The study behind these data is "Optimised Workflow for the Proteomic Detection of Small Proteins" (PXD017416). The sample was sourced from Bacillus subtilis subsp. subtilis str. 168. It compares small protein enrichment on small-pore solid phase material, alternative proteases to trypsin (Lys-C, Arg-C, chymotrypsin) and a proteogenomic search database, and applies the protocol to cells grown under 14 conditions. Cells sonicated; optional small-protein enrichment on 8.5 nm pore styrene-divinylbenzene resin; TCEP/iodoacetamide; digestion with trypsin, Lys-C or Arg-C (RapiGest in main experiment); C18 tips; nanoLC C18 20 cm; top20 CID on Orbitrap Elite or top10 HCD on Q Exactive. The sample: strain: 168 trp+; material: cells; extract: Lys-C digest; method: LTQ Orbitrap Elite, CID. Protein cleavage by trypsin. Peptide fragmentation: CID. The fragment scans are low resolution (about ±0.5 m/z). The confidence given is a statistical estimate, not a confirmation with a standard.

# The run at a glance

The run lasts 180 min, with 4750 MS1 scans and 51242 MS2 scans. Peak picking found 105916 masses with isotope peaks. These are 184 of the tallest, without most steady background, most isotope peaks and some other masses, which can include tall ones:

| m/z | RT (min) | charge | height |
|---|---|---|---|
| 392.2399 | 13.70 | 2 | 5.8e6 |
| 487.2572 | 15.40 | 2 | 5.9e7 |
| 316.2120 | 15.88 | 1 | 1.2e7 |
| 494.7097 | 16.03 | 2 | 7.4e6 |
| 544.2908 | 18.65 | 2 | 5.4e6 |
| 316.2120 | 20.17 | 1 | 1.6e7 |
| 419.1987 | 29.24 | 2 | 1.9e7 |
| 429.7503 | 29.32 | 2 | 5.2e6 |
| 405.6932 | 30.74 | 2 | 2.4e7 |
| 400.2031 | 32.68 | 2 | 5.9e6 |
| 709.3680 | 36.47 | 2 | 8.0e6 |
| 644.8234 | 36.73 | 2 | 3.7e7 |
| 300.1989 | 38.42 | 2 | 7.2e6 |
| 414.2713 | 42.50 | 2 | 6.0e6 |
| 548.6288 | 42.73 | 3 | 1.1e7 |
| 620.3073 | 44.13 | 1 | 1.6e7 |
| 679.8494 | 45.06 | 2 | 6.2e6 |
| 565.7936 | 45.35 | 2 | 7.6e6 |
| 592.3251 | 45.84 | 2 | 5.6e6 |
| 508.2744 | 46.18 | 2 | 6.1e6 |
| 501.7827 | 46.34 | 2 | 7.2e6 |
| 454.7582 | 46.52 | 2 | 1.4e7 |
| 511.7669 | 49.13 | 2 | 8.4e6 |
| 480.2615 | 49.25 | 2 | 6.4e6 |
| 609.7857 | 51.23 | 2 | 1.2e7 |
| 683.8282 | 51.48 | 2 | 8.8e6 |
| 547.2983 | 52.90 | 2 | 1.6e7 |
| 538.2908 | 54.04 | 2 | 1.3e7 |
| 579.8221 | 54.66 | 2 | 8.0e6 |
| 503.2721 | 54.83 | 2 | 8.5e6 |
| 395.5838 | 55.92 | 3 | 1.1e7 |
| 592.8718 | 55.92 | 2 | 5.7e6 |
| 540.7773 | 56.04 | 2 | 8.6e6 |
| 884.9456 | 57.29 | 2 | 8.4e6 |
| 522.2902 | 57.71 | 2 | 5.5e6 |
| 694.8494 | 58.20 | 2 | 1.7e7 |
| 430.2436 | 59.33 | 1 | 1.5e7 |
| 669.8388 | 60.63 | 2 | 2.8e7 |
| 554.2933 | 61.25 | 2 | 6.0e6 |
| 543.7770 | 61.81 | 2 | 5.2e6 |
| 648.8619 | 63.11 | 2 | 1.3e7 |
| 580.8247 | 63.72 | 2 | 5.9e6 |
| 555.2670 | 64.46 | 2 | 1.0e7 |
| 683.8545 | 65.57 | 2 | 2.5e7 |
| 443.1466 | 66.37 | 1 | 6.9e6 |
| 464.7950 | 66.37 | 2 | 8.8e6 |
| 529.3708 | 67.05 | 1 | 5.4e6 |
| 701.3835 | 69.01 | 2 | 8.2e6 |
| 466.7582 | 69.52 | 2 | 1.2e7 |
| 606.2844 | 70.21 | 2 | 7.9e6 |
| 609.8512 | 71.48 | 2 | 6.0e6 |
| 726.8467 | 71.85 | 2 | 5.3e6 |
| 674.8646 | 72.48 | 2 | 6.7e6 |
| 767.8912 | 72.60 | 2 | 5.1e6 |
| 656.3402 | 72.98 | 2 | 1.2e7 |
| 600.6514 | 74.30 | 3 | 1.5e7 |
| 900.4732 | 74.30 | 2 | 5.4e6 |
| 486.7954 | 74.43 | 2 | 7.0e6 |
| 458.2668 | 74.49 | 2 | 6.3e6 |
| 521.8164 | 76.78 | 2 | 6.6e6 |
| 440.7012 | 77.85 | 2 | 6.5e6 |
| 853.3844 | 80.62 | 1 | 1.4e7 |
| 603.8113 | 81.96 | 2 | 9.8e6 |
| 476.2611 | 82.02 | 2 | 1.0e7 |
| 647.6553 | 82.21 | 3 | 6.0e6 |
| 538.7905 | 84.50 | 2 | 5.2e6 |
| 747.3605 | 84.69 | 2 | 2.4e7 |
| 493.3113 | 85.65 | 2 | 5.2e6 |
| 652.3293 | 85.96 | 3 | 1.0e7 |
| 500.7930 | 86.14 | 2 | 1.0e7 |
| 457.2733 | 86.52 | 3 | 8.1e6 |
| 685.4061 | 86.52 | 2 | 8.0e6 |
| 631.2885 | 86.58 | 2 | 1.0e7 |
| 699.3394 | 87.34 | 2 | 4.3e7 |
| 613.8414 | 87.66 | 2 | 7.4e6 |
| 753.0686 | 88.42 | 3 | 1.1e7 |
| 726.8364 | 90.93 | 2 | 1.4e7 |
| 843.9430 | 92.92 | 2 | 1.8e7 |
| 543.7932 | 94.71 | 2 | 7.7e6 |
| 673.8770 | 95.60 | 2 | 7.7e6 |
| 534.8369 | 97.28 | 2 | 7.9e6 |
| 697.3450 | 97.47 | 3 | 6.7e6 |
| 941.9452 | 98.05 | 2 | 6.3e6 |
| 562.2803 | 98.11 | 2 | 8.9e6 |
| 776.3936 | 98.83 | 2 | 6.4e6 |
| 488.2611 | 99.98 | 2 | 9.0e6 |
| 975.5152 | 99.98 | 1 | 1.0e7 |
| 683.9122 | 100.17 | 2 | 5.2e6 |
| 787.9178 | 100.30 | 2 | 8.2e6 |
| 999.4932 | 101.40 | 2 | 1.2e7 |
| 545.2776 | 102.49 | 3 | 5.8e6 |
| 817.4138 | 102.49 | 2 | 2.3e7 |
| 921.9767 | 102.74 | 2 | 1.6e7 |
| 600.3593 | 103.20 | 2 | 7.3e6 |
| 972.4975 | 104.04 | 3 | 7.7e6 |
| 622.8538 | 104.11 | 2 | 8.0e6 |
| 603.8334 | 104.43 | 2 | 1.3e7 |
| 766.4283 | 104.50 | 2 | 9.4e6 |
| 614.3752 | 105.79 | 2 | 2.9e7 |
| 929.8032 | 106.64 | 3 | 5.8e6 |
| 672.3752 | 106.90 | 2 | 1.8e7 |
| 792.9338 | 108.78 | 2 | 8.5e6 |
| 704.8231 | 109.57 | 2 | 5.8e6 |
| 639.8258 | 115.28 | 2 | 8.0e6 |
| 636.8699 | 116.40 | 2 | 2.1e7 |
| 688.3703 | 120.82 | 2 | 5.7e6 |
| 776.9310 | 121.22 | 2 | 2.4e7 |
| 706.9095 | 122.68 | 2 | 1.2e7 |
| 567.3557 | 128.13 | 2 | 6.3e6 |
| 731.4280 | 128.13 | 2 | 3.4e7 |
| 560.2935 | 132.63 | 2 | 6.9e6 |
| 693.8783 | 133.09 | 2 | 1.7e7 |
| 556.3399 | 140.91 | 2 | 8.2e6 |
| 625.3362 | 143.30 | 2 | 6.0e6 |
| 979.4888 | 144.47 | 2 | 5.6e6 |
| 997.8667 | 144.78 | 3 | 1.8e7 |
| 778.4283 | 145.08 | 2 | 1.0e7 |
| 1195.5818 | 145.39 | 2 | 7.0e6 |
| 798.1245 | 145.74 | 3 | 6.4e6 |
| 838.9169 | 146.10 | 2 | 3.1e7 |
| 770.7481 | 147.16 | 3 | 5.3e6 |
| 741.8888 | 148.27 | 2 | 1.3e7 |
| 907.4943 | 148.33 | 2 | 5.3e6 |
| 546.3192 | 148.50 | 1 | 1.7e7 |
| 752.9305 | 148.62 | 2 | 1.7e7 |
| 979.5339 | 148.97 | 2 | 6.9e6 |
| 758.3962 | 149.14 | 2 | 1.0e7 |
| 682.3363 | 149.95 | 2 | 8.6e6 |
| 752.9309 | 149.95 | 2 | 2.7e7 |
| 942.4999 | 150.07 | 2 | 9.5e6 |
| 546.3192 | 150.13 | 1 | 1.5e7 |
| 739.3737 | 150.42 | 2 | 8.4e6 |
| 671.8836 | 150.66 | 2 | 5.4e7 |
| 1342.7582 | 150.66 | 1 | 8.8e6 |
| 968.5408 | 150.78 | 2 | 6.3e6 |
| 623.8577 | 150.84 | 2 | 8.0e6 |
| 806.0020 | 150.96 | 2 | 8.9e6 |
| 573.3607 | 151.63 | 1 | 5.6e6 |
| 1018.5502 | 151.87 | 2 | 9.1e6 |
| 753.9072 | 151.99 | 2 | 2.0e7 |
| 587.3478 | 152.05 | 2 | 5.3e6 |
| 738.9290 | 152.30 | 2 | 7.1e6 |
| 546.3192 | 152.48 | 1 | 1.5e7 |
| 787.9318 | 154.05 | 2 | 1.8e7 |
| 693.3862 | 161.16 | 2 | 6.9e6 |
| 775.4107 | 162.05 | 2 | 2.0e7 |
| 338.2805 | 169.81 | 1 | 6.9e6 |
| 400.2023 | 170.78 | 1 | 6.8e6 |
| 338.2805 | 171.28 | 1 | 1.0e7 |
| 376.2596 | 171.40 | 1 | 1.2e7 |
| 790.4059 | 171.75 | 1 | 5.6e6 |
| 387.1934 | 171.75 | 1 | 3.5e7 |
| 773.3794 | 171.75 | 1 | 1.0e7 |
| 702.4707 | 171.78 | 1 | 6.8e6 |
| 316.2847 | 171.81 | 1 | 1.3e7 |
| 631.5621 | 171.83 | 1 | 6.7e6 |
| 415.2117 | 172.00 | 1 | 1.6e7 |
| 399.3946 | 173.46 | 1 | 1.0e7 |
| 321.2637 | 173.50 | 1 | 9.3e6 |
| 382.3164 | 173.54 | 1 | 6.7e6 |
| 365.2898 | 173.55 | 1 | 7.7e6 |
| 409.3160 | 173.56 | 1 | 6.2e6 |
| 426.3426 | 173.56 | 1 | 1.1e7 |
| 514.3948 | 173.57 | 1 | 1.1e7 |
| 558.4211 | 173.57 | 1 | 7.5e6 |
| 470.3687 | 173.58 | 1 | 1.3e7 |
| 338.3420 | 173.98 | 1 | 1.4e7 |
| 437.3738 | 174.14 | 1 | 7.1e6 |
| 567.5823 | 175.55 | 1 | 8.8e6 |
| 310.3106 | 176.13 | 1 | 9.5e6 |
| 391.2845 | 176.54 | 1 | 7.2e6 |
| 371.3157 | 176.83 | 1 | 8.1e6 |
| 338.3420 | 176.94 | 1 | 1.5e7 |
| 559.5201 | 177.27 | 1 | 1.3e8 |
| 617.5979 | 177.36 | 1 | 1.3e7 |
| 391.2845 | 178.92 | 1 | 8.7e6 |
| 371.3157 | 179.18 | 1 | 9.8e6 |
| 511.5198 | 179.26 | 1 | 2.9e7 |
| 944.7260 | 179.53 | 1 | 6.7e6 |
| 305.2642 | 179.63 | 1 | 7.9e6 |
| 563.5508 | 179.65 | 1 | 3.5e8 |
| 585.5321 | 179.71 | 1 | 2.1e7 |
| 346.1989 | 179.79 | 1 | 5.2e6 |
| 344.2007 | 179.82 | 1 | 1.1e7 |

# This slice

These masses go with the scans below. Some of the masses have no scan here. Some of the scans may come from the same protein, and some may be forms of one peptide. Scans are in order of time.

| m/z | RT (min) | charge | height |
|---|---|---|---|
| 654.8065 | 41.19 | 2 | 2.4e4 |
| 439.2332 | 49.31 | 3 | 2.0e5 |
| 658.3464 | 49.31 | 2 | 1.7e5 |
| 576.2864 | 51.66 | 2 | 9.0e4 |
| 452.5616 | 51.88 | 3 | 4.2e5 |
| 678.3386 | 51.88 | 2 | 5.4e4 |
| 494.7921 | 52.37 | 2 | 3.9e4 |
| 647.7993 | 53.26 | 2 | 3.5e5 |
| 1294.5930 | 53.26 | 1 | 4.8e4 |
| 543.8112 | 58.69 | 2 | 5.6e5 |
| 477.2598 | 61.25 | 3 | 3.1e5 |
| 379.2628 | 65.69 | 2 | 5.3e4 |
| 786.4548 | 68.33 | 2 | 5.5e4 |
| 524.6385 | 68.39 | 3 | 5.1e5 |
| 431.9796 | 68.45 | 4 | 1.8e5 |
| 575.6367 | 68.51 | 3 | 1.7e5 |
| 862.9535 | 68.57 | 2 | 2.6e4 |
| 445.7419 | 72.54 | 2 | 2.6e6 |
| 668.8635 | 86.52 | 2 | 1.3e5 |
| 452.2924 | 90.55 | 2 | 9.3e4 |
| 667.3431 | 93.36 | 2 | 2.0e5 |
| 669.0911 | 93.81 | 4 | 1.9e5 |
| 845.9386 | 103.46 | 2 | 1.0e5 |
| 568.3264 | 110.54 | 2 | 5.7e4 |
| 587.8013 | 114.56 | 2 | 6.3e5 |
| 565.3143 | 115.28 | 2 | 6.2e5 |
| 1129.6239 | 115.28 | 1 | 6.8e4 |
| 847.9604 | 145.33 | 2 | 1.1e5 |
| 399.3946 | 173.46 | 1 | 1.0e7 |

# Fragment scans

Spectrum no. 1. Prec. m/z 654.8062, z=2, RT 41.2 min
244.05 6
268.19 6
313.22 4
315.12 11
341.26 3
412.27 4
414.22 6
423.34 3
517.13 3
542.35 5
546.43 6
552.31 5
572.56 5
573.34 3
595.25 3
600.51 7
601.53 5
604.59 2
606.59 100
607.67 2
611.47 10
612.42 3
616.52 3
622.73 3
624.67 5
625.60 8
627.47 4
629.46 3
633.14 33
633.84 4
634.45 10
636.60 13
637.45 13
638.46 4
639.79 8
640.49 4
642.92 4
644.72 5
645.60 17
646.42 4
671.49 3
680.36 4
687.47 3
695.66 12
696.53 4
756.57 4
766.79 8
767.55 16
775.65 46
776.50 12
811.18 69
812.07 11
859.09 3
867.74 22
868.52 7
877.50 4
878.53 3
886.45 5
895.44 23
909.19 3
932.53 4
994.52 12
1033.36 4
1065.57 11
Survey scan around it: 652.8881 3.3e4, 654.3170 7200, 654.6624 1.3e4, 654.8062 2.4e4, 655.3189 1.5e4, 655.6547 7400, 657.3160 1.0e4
Assigned peaks: y3 (423.34); y4 (552.31); y5 (680.36); y6 (767.55); y7 (895.44); y8 (994.52); y9 (1065.57); b2 (244.05); b3 (315.12); b4 (414.22); b5 (542.35); b6 (629.46); b8 (886.45); y7-H2O (877.50); parent-H2O²⁺ (645.60)
Proposed sequence: (cam)-DAAVQSQEFEK
ID confidence: 0.70
Alternatives: another sequence or form [0.30]
Source protein: Negative regulator of genetic competence ClpC/MecB (clpC, P37571), if the peptide is right

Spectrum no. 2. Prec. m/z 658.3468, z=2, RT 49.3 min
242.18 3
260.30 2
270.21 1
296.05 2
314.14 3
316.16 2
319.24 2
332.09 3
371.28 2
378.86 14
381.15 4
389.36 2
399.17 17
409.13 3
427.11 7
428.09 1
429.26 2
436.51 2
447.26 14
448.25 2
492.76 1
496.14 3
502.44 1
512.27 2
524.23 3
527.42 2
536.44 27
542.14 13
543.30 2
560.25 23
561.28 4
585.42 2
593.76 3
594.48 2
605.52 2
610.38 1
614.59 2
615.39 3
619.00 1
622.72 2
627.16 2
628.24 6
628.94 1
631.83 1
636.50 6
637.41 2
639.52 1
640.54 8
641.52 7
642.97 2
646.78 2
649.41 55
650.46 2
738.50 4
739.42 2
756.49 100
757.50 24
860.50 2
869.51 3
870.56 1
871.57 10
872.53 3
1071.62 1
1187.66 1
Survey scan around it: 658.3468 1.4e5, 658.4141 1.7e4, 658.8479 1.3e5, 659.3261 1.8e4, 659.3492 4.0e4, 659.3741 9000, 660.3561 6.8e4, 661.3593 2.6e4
Assigned peaks: y4 (447.26); y7 (756.49); y7²⁺ (378.86); y8 (871.57); y8²⁺ (436.51); y10²⁺ (536.44); y11²⁺ (593.76); b3 (332.09); b5 (560.25); b8 (869.51); y4-H2O (429.26); b3-H2O (314.14); b5-H2O (542.14); parent-H2O²⁺ (649.41); y4 M+1 (448.25); b5 M+1 (561.28); y7 M+1 (757.50); b8 M+1 (870.56); y8 M+1 (872.53)
Proposed sequence: EDSLDPVIGRSK
ID confidence: 0.99
Source protein: Negative regulator of genetic competence ClpC/MecB (clpC, P37571)

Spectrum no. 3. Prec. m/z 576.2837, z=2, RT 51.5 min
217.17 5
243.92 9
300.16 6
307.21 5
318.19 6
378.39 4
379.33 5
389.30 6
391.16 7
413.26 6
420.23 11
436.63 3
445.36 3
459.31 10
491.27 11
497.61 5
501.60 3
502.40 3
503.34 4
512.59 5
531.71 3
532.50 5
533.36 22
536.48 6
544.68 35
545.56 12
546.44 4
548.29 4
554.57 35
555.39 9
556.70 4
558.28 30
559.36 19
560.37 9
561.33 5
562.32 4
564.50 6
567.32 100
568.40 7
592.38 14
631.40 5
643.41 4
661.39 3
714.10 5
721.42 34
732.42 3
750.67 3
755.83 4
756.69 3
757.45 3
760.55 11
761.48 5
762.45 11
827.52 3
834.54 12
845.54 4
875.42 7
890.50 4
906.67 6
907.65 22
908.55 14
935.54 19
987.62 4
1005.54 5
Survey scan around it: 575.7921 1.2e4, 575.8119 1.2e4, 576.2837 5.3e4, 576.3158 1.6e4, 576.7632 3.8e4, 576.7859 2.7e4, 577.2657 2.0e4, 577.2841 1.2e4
Assigned peaks: y2 (307.21); y3 (420.23); y4 (491.27); y5 (592.38); y6 (721.42); y7 (834.54); y8 (935.54); b2 (217.17); b3 (318.19); b6 (661.39); b7 (732.42); b8 (845.54); b9 (1005.54); y8-H2O²⁺ (459.31); b3-H2O (300.16); b4-H2O (413.26); b6-H2O (643.41); b8-H2O (827.52); parent-H2O²⁺ (567.32)
Proposed sequence: TDTLETAIC(cam)K
ID confidence: 0.99
Source protein: Acetoin utilization protein AcuB (acuB, P39066)

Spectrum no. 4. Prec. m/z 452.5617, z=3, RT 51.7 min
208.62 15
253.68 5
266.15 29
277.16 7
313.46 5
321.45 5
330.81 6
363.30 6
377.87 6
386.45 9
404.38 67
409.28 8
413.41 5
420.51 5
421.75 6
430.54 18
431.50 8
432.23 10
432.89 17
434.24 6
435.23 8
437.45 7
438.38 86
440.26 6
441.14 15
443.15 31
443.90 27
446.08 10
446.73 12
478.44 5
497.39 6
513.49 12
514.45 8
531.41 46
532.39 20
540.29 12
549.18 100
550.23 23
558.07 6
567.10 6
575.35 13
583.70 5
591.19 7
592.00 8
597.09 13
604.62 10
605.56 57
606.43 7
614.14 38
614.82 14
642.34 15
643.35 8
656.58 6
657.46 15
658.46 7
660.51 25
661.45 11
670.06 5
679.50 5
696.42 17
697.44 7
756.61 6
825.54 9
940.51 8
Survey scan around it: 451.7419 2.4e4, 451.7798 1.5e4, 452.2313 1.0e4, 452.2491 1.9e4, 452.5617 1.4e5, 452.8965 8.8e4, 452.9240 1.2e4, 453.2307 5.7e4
Assigned peaks: y4 (531.41); y5 (660.51); y5²⁺ (330.81); y6²⁺ (404.38); y8²⁺ (497.39); y9²⁺ (575.35); b2 (363.30); b5 (696.42); b6 (825.54); b6²⁺ (413.41); b7 (940.51); b9²⁺ (605.56); y4-H2O (513.49); b4 or b8²⁺ (549.18); parent-H2O³⁺ (446.73); y4 M+1 (532.39); y5 M+1 (661.45); b5 M+1 (697.44)
Proposed sequence: (carb)-YRGEFEDRLK
ID confidence: 0.90
Source protein: Negative regulator of genetic competence ClpC/MecB (clpC, P37571)

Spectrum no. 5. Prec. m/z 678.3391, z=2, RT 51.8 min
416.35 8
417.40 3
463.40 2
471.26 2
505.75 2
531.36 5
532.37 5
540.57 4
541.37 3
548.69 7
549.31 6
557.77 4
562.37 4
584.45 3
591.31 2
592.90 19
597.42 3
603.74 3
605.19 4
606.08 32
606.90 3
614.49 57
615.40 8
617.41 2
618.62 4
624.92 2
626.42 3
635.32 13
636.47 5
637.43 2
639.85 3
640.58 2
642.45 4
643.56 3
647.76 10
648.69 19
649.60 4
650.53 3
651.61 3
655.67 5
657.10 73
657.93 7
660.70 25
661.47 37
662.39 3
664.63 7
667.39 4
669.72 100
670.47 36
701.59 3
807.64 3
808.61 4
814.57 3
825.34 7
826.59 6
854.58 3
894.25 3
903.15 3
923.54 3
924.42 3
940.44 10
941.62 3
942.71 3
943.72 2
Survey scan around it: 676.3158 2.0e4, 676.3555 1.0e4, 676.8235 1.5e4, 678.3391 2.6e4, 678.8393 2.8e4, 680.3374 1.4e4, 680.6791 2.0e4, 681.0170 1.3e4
Assigned peaks: y3 (416.35); b4 (549.31); b6 (825.34); b7 (940.44); y5-H2O (642.45); parent-H2O²⁺ (669.72); y3 M+1 (417.40); b7 M+1 (941.62)
Proposed sequence: (carb)-YRGEFEDRLK
ID confidence: 0.70
Alternatives: another sequence or form [0.30]
Source protein: Negative regulator of genetic competence ClpC/MecB (clpC, P37571), if the peptide is right

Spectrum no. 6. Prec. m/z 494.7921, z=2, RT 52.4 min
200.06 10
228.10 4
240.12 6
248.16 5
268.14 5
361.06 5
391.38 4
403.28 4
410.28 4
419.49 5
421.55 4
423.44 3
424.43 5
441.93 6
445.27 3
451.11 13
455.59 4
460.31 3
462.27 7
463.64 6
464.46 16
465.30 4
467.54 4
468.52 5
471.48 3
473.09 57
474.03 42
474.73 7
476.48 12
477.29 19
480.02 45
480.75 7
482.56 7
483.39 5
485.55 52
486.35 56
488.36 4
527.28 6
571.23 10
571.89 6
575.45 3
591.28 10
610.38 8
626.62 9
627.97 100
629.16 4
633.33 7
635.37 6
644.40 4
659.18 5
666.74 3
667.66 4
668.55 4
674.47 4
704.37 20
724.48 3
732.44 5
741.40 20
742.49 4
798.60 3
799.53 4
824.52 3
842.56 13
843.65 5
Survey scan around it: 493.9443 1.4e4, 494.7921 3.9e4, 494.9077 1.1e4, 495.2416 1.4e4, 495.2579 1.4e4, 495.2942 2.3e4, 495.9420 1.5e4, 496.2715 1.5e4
Assigned peaks: y2 (248.16); y4 (462.27); y5 (575.45); y6 (674.47); b1 (200.06); b4 (527.28); b6 (741.40); b7 (842.56); y4-NH3 (445.27); b5-H2O (610.38); b7-H2O (824.52); parent-H2O²⁺ (485.55); b6 M+1 (742.49); b7 M+1 (843.65)
Proposed sequence: (carb)-RDVITLTK
ID confidence: 0.65
Alternatives: another sequence or form [0.35]
Source protein: Acetoin utilization protein AcuB (acuB, P39066), if the peptide is right

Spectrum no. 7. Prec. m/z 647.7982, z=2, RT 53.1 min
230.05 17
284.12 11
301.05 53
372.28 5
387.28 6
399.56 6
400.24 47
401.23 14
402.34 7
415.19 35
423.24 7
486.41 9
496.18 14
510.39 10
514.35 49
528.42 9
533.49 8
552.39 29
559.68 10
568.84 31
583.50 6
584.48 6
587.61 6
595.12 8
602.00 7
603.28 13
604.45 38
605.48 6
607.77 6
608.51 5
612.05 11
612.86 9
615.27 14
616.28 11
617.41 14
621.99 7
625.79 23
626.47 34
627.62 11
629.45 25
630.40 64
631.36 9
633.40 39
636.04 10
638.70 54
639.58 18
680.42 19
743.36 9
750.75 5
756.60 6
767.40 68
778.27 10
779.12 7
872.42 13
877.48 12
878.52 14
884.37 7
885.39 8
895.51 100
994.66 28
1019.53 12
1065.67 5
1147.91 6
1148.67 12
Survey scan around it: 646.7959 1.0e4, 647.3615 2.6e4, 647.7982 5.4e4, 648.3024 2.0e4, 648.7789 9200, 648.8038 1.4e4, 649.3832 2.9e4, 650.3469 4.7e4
Assigned peaks: y3 (423.24); y4 (552.39); y5 (680.42); y6 (767.40); y7 (895.51); y8 (994.66); y9 (1065.67); y9²⁺ (533.49); y10²⁺ (568.84); b2 (230.05); b3 (301.05); b4 (400.24); b5 (528.42); b6 (615.27); b7 (743.36); b8 (872.42); b9 (1019.53); b10 (1148.67); y7-H2O (877.48); y7-NH3 (878.52); b3-NH3 (284.12); a4 (372.28); parent-H2O²⁺ (638.70); b4 M+1 (401.23)
Proposed sequence: (carb)-DAAVQSQEFEK
ID confidence: 0.90
Source protein: Negative regulator of genetic competence ClpC/MecB (clpC, P37571)

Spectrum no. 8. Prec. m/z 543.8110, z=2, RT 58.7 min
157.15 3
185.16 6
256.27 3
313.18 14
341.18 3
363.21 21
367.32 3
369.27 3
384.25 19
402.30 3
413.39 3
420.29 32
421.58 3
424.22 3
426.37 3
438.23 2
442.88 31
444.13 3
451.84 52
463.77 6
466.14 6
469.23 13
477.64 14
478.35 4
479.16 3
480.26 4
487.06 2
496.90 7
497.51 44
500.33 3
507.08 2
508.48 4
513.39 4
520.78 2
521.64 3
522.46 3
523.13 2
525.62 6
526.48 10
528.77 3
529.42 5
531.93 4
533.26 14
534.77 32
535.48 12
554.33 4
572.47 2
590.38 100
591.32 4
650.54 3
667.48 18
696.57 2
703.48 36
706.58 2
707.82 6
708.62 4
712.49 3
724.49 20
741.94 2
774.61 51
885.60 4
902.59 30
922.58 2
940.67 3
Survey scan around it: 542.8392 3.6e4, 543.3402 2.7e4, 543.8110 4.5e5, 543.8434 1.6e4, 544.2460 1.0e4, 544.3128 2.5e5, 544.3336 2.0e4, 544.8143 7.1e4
Assigned peaks: y3 (363.21); y4 (420.29); y5 (533.26); y6 (590.38); y7 (703.48); y8 (774.61); y9 (902.59); y9²⁺ (451.84); b2 (185.16); b3 (313.18); b4 (384.25); b5 (497.51); b6 (554.33); b7 (667.48); b8 (724.49); b10 (940.67); y4-H2O (402.30); y9-NH3 (885.60); y9-H2O²⁺ (442.88); b4-NH3 (367.32); b5-NH3 (480.26); b7-NH3 (650.54); b8-H2O (706.58); b10-H2O (922.58); a2 (157.15); a6 (526.48); parent-H2O²⁺ (534.77); y6 M+1 (591.32)
Proposed sequence: ALQALGLGSEK
ID confidence: 0.99
Source protein: Negative regulator of genetic competence ClpC/MecB (clpC, P37571)

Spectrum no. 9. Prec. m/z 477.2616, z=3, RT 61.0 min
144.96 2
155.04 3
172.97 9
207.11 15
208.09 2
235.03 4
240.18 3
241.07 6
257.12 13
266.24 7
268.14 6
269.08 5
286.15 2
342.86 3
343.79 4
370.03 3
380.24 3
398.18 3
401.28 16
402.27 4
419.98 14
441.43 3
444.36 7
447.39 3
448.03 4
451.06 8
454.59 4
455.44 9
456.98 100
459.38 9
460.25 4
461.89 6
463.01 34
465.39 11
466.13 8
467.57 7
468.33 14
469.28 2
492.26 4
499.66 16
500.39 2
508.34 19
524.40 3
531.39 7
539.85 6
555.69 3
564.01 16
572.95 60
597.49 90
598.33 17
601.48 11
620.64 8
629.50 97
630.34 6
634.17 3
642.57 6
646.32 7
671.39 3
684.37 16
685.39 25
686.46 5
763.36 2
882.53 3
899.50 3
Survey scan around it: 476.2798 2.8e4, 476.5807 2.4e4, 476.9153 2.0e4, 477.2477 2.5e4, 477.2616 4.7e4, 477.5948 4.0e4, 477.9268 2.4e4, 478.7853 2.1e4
Assigned peaks: y4 (531.39); y5 (646.32); y6²⁺ (380.24); y7²⁺ (444.36); y8²⁺ (508.34); y9²⁺ (572.95); y10²⁺ (629.50); y10³⁺ (419.98); b1 (172.97); b5 (671.39); b7 (899.50); b10²⁺ (642.57); b2-H2O (268.14); y9-H2O²⁺ or b9²⁺ (564.01)
Proposed sequence: (carb)-ELEQKLDEVRK
ID confidence: 0.75
Alternatives: another sequence or form [0.25]
Source protein: Negative regulator of genetic competence ClpC/MecB (clpC, P37571), if the peptide is right

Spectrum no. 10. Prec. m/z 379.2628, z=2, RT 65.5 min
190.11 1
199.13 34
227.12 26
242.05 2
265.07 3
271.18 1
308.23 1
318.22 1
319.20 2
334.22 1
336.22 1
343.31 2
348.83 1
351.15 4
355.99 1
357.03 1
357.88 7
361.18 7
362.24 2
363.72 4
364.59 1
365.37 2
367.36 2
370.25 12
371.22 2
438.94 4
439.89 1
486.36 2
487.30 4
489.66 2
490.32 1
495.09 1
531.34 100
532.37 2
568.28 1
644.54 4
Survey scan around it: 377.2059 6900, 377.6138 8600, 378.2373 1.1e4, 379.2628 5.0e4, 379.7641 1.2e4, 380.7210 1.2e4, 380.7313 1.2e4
Assigned peaks: y3 (361.18); y5 (531.34); y6 (644.54); b2 (227.12); a2 (199.13); parent-H2O²⁺ (370.25); y3 M+1 (362.24); y5 M+1 (532.37)
Proposed sequence: LIGILTK
ID confidence: 0.75
Alternatives: another sequence or form [0.25]
Source protein: Acetoin utilization protein AcuB (acuB, P39066), if the peptide is right

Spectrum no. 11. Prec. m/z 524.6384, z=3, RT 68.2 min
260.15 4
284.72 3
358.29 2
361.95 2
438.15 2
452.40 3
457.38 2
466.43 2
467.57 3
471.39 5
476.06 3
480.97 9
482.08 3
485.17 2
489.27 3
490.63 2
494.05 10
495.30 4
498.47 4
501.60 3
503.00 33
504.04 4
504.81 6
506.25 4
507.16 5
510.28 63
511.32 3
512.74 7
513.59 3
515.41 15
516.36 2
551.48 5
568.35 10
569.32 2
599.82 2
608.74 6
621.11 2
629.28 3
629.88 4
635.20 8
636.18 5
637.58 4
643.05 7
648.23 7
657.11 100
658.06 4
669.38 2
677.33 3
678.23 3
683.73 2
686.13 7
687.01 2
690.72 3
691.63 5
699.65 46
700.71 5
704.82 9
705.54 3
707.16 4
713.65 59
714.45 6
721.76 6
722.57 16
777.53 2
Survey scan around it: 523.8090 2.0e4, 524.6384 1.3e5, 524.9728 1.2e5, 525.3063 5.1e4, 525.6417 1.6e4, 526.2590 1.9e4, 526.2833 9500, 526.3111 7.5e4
Assigned peaks: y2 (260.15); y6 (669.38); b11²⁺ (657.11); b12²⁺ (713.65); b8-H2O²⁺ or y9-H2O²⁺ (494.05); y9²⁺ or b8²⁺ (503.00); y5 or b4 (568.35); b12-H2O²⁺ or b12-NH3²⁺ (704.82)
Proposed sequence: (carb)-VRLRSFTTPPNLK
ID confidence: 0.45
Alternatives: another sequence or form [0.55]
Source protein: Negative regulator of genetic competence ClpC/MecB (clpC, P37571), if the peptide is right

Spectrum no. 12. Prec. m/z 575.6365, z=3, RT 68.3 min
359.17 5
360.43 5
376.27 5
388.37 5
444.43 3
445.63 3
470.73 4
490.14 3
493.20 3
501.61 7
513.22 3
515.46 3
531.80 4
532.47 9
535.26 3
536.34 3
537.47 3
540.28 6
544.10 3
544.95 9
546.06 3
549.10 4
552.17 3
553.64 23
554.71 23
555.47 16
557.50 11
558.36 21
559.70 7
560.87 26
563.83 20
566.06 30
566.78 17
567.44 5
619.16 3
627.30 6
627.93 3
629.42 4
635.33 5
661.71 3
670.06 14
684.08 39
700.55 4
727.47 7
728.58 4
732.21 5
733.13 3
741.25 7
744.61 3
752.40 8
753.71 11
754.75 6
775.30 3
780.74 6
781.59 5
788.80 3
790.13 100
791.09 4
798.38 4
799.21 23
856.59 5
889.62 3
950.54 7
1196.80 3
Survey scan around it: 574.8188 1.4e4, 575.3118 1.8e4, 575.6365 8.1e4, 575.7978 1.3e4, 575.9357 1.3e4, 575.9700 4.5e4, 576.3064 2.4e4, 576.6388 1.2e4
Assigned peaks: y3 (359.17); y6 (775.30); b5 (635.33); b8 (950.54); b9²⁺ (553.64); b11²⁺ (684.08); b13²⁺ (790.13); b9-H2O²⁺ (544.95)
Proposed sequence: LSDRYISDRFLPDK
ID confidence: 0.99
Source protein: Negative regulator of genetic competence ClpC/MecB (clpC, P37571)

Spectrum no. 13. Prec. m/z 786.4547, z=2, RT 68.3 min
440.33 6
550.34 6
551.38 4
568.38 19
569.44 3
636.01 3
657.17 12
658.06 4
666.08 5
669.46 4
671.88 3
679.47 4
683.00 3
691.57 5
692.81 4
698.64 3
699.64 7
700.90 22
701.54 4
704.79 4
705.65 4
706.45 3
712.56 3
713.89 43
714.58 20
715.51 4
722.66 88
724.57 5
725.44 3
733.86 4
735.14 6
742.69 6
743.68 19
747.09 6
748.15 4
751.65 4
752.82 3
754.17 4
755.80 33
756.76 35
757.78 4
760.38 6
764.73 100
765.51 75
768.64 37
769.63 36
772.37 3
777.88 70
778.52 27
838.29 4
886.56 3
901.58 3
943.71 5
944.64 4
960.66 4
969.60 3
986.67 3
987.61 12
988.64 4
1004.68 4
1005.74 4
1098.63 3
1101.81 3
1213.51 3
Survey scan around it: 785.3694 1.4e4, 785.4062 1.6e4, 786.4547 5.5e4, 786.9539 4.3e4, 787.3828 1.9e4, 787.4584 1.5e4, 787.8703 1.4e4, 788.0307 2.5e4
Assigned peaks: y6 (669.46); b9 (1101.81); b11²⁺ (657.17); b7-NH3 (886.56); y5 or b4 (568.38); b8-NH3 or y9-NH3 (987.61); parent-H2O²⁺ (777.88)
Proposed sequence: (carb)-VRLRSFTTPPNLK
ID confidence: 0.35
Alternatives: another sequence or form [0.65]
Source protein: Negative regulator of genetic competence ClpC/MecB (clpC, P37571), if the peptide is right

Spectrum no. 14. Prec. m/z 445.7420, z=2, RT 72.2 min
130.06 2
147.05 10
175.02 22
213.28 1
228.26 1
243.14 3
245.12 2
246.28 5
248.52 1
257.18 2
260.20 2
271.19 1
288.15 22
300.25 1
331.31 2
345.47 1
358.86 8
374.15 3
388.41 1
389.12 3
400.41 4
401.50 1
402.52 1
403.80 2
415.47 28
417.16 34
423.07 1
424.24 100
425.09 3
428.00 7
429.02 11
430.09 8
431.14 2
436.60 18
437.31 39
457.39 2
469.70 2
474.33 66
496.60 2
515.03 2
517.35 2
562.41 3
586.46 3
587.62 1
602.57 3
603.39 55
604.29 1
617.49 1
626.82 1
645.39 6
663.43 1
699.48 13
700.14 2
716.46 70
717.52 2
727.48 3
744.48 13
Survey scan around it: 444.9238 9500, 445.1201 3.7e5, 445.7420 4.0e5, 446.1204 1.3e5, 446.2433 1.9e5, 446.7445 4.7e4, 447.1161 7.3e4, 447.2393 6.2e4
Assigned peaks: y1 (175.02); y2 (288.15); y3 (417.16); b4 (474.33); b5 (603.39); b6 (716.46); y5-H2O (645.39); b6-NH3 (699.48); parent-H2O²⁺ (436.60); b5 M+1 (604.29); b6 M+1 (717.52)
Proposed sequence: KVMDEIR
ID confidence: 0.45
Alternatives: another sequence or form [0.55]
Source protein: Negative regulator of genetic competence ClpC/MecB (clpC, P37571), if the peptide is right

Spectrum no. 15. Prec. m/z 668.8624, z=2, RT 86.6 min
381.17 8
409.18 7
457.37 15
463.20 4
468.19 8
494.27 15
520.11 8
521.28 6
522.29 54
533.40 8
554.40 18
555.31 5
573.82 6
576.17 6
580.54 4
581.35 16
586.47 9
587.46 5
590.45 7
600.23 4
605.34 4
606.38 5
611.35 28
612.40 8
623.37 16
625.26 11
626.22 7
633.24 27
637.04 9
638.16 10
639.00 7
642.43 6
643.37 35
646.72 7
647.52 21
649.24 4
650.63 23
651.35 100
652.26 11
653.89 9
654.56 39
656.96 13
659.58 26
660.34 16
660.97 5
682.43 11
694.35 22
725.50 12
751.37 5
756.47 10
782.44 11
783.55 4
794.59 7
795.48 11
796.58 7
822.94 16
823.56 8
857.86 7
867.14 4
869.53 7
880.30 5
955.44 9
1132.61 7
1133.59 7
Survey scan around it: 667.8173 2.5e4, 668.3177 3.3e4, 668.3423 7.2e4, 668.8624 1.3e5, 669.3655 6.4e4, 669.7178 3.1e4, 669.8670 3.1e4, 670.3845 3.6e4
Assigned peaks: y5 (457.37); y6 (586.47); y7 (643.37); y8 (756.47); y9 (869.53); y11²⁺ (533.40); y12²⁺ (590.45); b4 (468.19); b5 (581.35); b6 (694.35); b7 (751.37); b11 (1133.59)
Proposed sequence: (carb)-NNPVLIGEPGVGK
ID confidence: 0.90
Source protein: Negative regulator of genetic competence ClpC/MecB (clpC, P37571) (or a close relative)

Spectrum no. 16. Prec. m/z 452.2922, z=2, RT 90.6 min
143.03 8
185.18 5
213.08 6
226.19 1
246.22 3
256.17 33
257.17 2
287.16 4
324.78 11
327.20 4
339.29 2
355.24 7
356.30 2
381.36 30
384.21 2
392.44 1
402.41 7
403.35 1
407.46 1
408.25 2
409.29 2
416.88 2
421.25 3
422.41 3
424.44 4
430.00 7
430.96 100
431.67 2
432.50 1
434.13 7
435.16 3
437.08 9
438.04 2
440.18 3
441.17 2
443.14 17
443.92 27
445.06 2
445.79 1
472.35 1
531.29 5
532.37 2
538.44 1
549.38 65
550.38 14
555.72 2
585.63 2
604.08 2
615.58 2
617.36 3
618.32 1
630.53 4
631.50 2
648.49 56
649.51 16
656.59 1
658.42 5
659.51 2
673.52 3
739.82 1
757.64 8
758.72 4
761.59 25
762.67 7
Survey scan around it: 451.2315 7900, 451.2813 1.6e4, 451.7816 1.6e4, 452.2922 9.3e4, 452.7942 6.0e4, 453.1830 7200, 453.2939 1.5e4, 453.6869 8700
Assigned peaks: y2 (246.22); y3 (402.41); y4 (549.38); y5 (648.49); y5²⁺ (324.78); y6 (761.59); y6²⁺ (381.36); b1 (143.03); b2 (256.17); b3 (355.24); b5 (658.42); b6 (757.64); a3 (327.20); parent-H2O²⁺ (443.14); b3 M+1 (356.30); y3 M+1 (403.35); y4 M+1 (550.38); y5 M+1 (649.51); b5 M+1 (659.51); b6 M+1 (758.72); y6 M+1 (762.67)
Proposed sequence: (carb)-VLVFRVK
ID confidence: 0.80
Alternatives: another sequence or form [0.20]
Source protein: Acetoin utilization protein AcuB (acuB, P39066), if the peptide is right

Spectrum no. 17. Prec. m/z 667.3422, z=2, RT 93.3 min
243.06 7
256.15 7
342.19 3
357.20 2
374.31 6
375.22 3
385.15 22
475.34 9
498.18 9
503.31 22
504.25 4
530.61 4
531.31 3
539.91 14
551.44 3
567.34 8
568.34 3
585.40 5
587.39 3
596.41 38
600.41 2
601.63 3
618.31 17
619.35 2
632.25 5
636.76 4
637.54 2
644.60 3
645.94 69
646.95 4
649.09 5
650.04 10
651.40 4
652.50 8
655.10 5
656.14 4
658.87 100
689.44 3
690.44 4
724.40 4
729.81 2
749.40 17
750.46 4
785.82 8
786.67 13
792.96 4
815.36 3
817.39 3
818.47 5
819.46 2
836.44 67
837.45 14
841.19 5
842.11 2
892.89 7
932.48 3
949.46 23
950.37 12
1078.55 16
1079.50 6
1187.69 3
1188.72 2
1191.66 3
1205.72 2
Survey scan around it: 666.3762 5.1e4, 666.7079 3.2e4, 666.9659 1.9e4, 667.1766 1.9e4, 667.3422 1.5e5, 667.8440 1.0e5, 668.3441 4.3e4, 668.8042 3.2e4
Assigned peaks: y3 (374.31); y4 (503.31); y5 (618.31); y6 (749.40); y7 (836.44); y8 (949.46); y8²⁺ (475.34); y9 (1078.55); y9²⁺ (539.91); y10 (1191.66); y10²⁺ (596.41); b2 (256.15); b3 (385.15); b4 (498.18); b5 (585.40); b10 (1187.69); y5-H2O (600.41); y7-H2O (818.47); b5-H2O (567.34); y4 M+1 (504.25); b5-H2O M+1 (568.34); y5 M+1 (619.35); y6 M+1 (750.46); y7 M+1 (837.45); y8 M+1 (950.37); y9 M+1 (1079.50); b10 M+1 (1188.72)
Proposed sequence: (carb)-VIELSMDEARK
ID confidence: 0.90
Source protein: Negative regulator of genetic competence ClpC/MecB (clpC, P37571)

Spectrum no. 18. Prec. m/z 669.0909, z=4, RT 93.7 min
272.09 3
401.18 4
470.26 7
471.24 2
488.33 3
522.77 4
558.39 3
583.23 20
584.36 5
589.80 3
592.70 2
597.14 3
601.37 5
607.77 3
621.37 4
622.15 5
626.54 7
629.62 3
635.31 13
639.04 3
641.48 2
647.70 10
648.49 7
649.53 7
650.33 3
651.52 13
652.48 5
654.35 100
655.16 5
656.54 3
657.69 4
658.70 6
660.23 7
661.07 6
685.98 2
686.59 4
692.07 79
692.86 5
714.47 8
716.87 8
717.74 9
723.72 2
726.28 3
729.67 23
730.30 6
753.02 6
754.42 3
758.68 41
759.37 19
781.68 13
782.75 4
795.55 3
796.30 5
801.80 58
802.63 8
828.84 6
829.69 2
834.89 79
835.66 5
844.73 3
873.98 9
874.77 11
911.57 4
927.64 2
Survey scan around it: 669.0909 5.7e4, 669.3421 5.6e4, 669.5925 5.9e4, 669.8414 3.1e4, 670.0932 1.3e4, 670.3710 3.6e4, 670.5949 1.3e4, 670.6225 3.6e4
Assigned peaks: y11²⁺ (651.52); y12²⁺ (716.87); y13²⁺ (781.68); y15²⁺ (873.98); y16³⁺ (635.31); y17³⁺ (654.35); y18³⁺ (692.07); y20³⁺ (758.68); y21³⁺ (801.80); y22³⁺ (834.89); b2 (272.09); b3 (401.18); b4 (488.33); b5 (601.37); b6 (714.47); b5-H2O or y15³⁺ (583.23)
Proposed sequence: (carb)-EVESLIGRGQEMSQTIHYTPRAK
ID confidence: 0.80
Alternatives: another sequence or form [0.20]
Source protein: Negative regulator of genetic competence ClpC/MecB (clpC, P37571), if the peptide is right

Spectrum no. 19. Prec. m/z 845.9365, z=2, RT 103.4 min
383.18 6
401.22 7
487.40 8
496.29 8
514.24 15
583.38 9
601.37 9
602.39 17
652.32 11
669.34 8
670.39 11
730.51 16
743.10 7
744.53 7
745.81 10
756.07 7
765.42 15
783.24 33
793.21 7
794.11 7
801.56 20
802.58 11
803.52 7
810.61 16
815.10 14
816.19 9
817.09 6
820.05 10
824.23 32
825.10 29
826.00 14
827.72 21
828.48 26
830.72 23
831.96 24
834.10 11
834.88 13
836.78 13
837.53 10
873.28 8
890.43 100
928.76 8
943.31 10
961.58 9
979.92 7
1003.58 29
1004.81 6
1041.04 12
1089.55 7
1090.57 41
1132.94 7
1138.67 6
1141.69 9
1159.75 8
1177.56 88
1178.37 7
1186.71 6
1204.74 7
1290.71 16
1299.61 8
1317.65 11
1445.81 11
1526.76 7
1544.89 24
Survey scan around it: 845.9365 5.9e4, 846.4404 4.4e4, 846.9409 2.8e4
Assigned peaks: y4 (487.40); y5 (602.39); y6 (730.51); y7 (890.43); y8 (1003.58); y9 (1090.57); y10 (1177.56); y11 (1290.71); b4 (401.22); b5 (514.24); b6 (601.37); b8 (801.56); b9 (961.58); b10 (1089.55); b11 (1204.74); b12 (1317.65); b13 (1445.81); b14 (1544.89); y10-H2O (1159.75); b4-H2O (383.18); b5-H2O (496.29); b6-H2O (583.38); b7-H2O (670.39); b11-H2O (1186.71); b12-H2O (1299.61); b14-H2O (1526.76); parent-H2O²⁺ (836.78); b8 M+1 (802.58); y10 M+1 (1178.37)
Proposed sequence: SLAEISSLC(cam)QDLQVK
ID confidence: 0.99
Source protein: Acetoin utilization protein AcuB (acuB, P39066)

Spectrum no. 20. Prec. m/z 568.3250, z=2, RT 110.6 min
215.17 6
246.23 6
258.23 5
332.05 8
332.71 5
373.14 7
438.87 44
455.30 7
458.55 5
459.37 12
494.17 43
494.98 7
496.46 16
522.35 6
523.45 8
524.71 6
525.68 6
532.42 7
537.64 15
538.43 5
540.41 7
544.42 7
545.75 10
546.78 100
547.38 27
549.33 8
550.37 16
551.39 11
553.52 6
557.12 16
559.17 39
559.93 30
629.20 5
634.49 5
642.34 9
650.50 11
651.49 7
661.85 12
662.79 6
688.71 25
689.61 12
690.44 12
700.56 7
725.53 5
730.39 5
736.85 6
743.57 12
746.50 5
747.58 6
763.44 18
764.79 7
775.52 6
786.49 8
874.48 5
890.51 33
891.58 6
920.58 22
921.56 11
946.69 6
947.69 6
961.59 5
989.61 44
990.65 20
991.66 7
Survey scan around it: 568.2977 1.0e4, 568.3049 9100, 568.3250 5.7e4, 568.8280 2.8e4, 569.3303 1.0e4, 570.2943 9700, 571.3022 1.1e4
Assigned peaks: y2 (246.23); y4 (494.17); y5 (650.50); y6 (763.44); y7²⁺ (438.87); y8²⁺ (496.46); b3 (373.14); b5 (642.34); b6 (743.57); b7 (890.51); b8 (989.61); y6-NH3 (746.50); b6-H2O (725.53); a8 (961.59); parent-H2O²⁺ (559.17); y4 M+1 (494.98); b7 M+1 (891.58); b8 M+1 (990.65)
Proposed sequence: (carb)-TDLLRTFVK
ID confidence: 0.85
Alternatives: another sequence or form [0.15]
Source protein: Acetoin utilization protein AcuB (acuB, P39066)

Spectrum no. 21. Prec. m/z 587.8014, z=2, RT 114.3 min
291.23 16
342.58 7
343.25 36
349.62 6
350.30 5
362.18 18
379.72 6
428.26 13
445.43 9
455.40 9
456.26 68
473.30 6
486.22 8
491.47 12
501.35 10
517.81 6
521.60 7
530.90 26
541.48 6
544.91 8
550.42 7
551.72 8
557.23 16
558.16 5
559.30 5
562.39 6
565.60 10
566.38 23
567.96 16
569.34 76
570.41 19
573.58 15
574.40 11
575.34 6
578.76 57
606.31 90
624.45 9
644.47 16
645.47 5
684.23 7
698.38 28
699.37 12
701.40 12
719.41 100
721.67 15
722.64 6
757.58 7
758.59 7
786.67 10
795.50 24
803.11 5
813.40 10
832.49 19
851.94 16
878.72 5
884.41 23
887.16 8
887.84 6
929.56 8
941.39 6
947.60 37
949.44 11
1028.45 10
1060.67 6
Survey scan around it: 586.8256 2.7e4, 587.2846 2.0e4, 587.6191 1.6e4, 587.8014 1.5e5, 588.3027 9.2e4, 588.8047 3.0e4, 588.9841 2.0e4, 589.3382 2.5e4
Assigned peaks: y3 (291.23); y4 (362.18); y6 (606.31); y7 (719.41); y8 (832.49); y9 (947.60); y10 (1060.67); y10²⁺ (530.90); b3 (343.25); b4 (456.26); b5 (569.34); b7 (813.40); b8 (884.41); b9 (941.39); b10 (1028.45); y5-H2O (473.30); y7-H2O (701.40); b7-H2O (795.50); a4 (428.26); a5 (541.48); parent-H2O²⁺ (578.76); b5 M+1 (570.41)
Proposed sequence: (carb)-AIDLIDEAGSK
ID confidence: 0.80
Alternatives: (carb)-AIDLLDEAGSK [0.10]
The I/L forms fit the peaks equally well.
Source protein: Negative regulator of genetic competence ClpC/MecB (clpC, P37571) (or a close relative)

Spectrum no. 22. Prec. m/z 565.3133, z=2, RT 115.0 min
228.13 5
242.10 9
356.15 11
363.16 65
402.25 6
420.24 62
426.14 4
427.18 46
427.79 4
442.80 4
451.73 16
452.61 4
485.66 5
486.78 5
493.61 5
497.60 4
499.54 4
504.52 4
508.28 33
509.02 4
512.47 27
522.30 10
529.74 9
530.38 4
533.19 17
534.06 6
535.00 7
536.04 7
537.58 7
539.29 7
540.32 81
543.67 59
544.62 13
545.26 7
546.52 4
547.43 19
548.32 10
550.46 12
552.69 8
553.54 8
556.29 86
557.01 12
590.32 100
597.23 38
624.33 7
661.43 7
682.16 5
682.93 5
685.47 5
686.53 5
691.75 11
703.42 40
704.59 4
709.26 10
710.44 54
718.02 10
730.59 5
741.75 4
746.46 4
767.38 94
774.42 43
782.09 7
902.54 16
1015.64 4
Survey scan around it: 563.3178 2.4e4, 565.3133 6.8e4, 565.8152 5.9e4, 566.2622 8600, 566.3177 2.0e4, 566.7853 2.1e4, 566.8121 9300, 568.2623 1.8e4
Relative to scan 8, the neutral mass is about 43.00 Da heavier. The peaks in common include scan 8's y3, y4, y5, y6, y7, y8, y9 and y9²⁺. Shifted by that mass: scan 8's b2 to 228.13, b3 to 356.15, b4 to 427.18, b5 to 540.32, b6 to 597.23.
Assigned peaks: y3 (363.16); y4 (420.24); y5 (533.19); y6 (590.32); y7 (703.42); y8 (774.42); y9 (902.54); y9²⁺ (451.73); y10 (1015.64); y10²⁺ (508.28); b2 (228.13); b3 (356.15); b4 (427.18); b5 (540.32); b6 (597.23); b7 (710.44); b8 (767.38); y4-H2O (402.25); y7-H2O (685.47); b5-H2O (522.30); parent-H2O²⁺ (556.29); y5 M+1 (534.06); y7 M+1 (704.59)
Proposed sequence: (carb)-ALQALGLGSEK
ID confidence: 0.90
Source protein: Negative regulator of genetic competence ClpC/MecB (clpC, P37571)

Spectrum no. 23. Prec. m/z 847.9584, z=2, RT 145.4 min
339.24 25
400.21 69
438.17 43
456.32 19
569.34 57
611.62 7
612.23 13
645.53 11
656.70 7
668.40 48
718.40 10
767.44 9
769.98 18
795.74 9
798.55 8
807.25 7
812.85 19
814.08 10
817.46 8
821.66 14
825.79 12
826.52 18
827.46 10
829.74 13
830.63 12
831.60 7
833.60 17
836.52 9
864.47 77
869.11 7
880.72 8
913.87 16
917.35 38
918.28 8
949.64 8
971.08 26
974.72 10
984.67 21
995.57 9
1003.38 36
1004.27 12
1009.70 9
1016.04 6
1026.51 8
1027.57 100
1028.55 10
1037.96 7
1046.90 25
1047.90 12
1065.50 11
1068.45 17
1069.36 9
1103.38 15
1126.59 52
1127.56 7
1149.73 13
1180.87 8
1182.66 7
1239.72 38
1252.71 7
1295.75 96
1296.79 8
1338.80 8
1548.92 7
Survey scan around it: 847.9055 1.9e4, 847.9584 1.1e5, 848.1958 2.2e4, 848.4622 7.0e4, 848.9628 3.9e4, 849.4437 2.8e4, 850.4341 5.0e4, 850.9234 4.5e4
Assigned peaks: y4 (400.21); y7 (767.44); y8 (864.47); y9 (1027.57); y10 (1126.59); y11 (1239.72); y12 (1338.80); y14²⁺ (769.98); b4 (456.32); b5 (569.34); b6 (668.40); b9 (1065.50); b11 (1295.75); b14 (1548.92); b3-H2O (339.24); y9 M+1 (1028.55); y10 M+1 (1127.56); b11 M+1 (1296.79)
Proposed sequence: (carb)-ILSVLVYPHDDPGVK
ID confidence: 0.90
Source protein: Acetoin utilization protein AcuB (acuB, P39066)

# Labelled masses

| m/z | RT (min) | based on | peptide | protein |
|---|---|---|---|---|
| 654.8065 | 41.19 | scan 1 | (cam)-DAAVQSQEFEK (uncertain) | clpC, if the peptide is right |
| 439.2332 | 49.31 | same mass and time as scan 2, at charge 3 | EDSLDPVIGRSK | clpC |
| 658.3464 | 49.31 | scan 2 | EDSLDPVIGRSK | clpC |
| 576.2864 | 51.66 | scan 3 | TDTLETAIC(cam)K | acuB |
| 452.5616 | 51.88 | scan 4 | (carb)-YRGEFEDRLK | clpC |
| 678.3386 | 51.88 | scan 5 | (carb)-YRGEFEDRLK (uncertain) | clpC, if the peptide is right |
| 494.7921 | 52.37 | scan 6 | (carb)-RDVITLTK (uncertain) | acuB, if the peptide is right |
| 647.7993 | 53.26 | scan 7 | (carb)-DAAVQSQEFEK | clpC |
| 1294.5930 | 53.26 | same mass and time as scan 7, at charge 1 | (carb)-DAAVQSQEFEK | clpC |
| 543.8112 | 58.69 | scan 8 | ALQALGLGSEK | clpC |
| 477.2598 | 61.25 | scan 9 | (carb)-ELEQKLDEVRK (uncertain) | clpC, if the peptide is right |
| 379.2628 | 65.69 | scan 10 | LIGILTK (uncertain) | acuB, if the peptide is right |
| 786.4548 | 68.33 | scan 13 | (carb)-VRLRSFTTPPNLK (only a guess) | clpC, if the peptide is right |
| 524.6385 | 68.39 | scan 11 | (carb)-VRLRSFTTPPNLK (only a guess) | clpC, if the peptide is right |
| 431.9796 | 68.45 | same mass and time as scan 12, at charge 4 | LSDRYISDRFLPDK | clpC |
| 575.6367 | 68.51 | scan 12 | LSDRYISDRFLPDK | clpC |
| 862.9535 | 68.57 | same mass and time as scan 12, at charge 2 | LSDRYISDRFLPDK | clpC |
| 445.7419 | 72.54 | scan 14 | KVMDEIR (only a guess) | clpC, if the peptide is right |
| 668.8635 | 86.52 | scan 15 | (carb)-NNPVLIGEPGVGK | clpC (or a close relative) |
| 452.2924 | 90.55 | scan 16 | (carb)-VLVFRVK (uncertain) | acuB, if the peptide is right |
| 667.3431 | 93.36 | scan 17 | (carb)-VIELSMDEARK | clpC |
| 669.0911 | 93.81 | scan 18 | (carb)-EVESLIGRGQEMSQTIHYTPRAK (uncertain) | clpC, if the peptide is right |
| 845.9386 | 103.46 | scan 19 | SLAEISSLC(cam)QDLQVK | acuB |
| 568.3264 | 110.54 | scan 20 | (carb)-TDLLRTFVK | acuB |
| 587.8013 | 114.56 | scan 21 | (carb)-AIDLIDEAGSK (I or L uncertain) | clpC (or a close relative) |
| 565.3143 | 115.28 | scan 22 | (carb)-ALQALGLGSEK | clpC |
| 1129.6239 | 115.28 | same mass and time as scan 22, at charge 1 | (carb)-ALQALGLGSEK | clpC |
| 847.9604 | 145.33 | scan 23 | (carb)-ILSVLVYPHDDPGVK | acuB |
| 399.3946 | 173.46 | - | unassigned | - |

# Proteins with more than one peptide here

- Scans 2, 4, 7, 8, 12, 15, 17, 21 and 22: 8 peptides of Negative regulator of genetic competence ClpC/MecB (clpC, P37571). These scans cover residues 49-59, 87-97, 176-187, 202-214, 253-262, 377-401 and 428-438 of its 810 residues. 2 of the peptides could also come from a close relative. Scans 1, 5, 9, 11, 13, 14 and 18 may belong here too.
- Scans 3, 19, 20 and 23: 4 peptides of Acetoin utilization protein AcuB (acuB, P39066). These scans cover residues 17-26, 121-129 and 150-179 of its 214 residues. Scans 6, 10 and 16 may belong here too.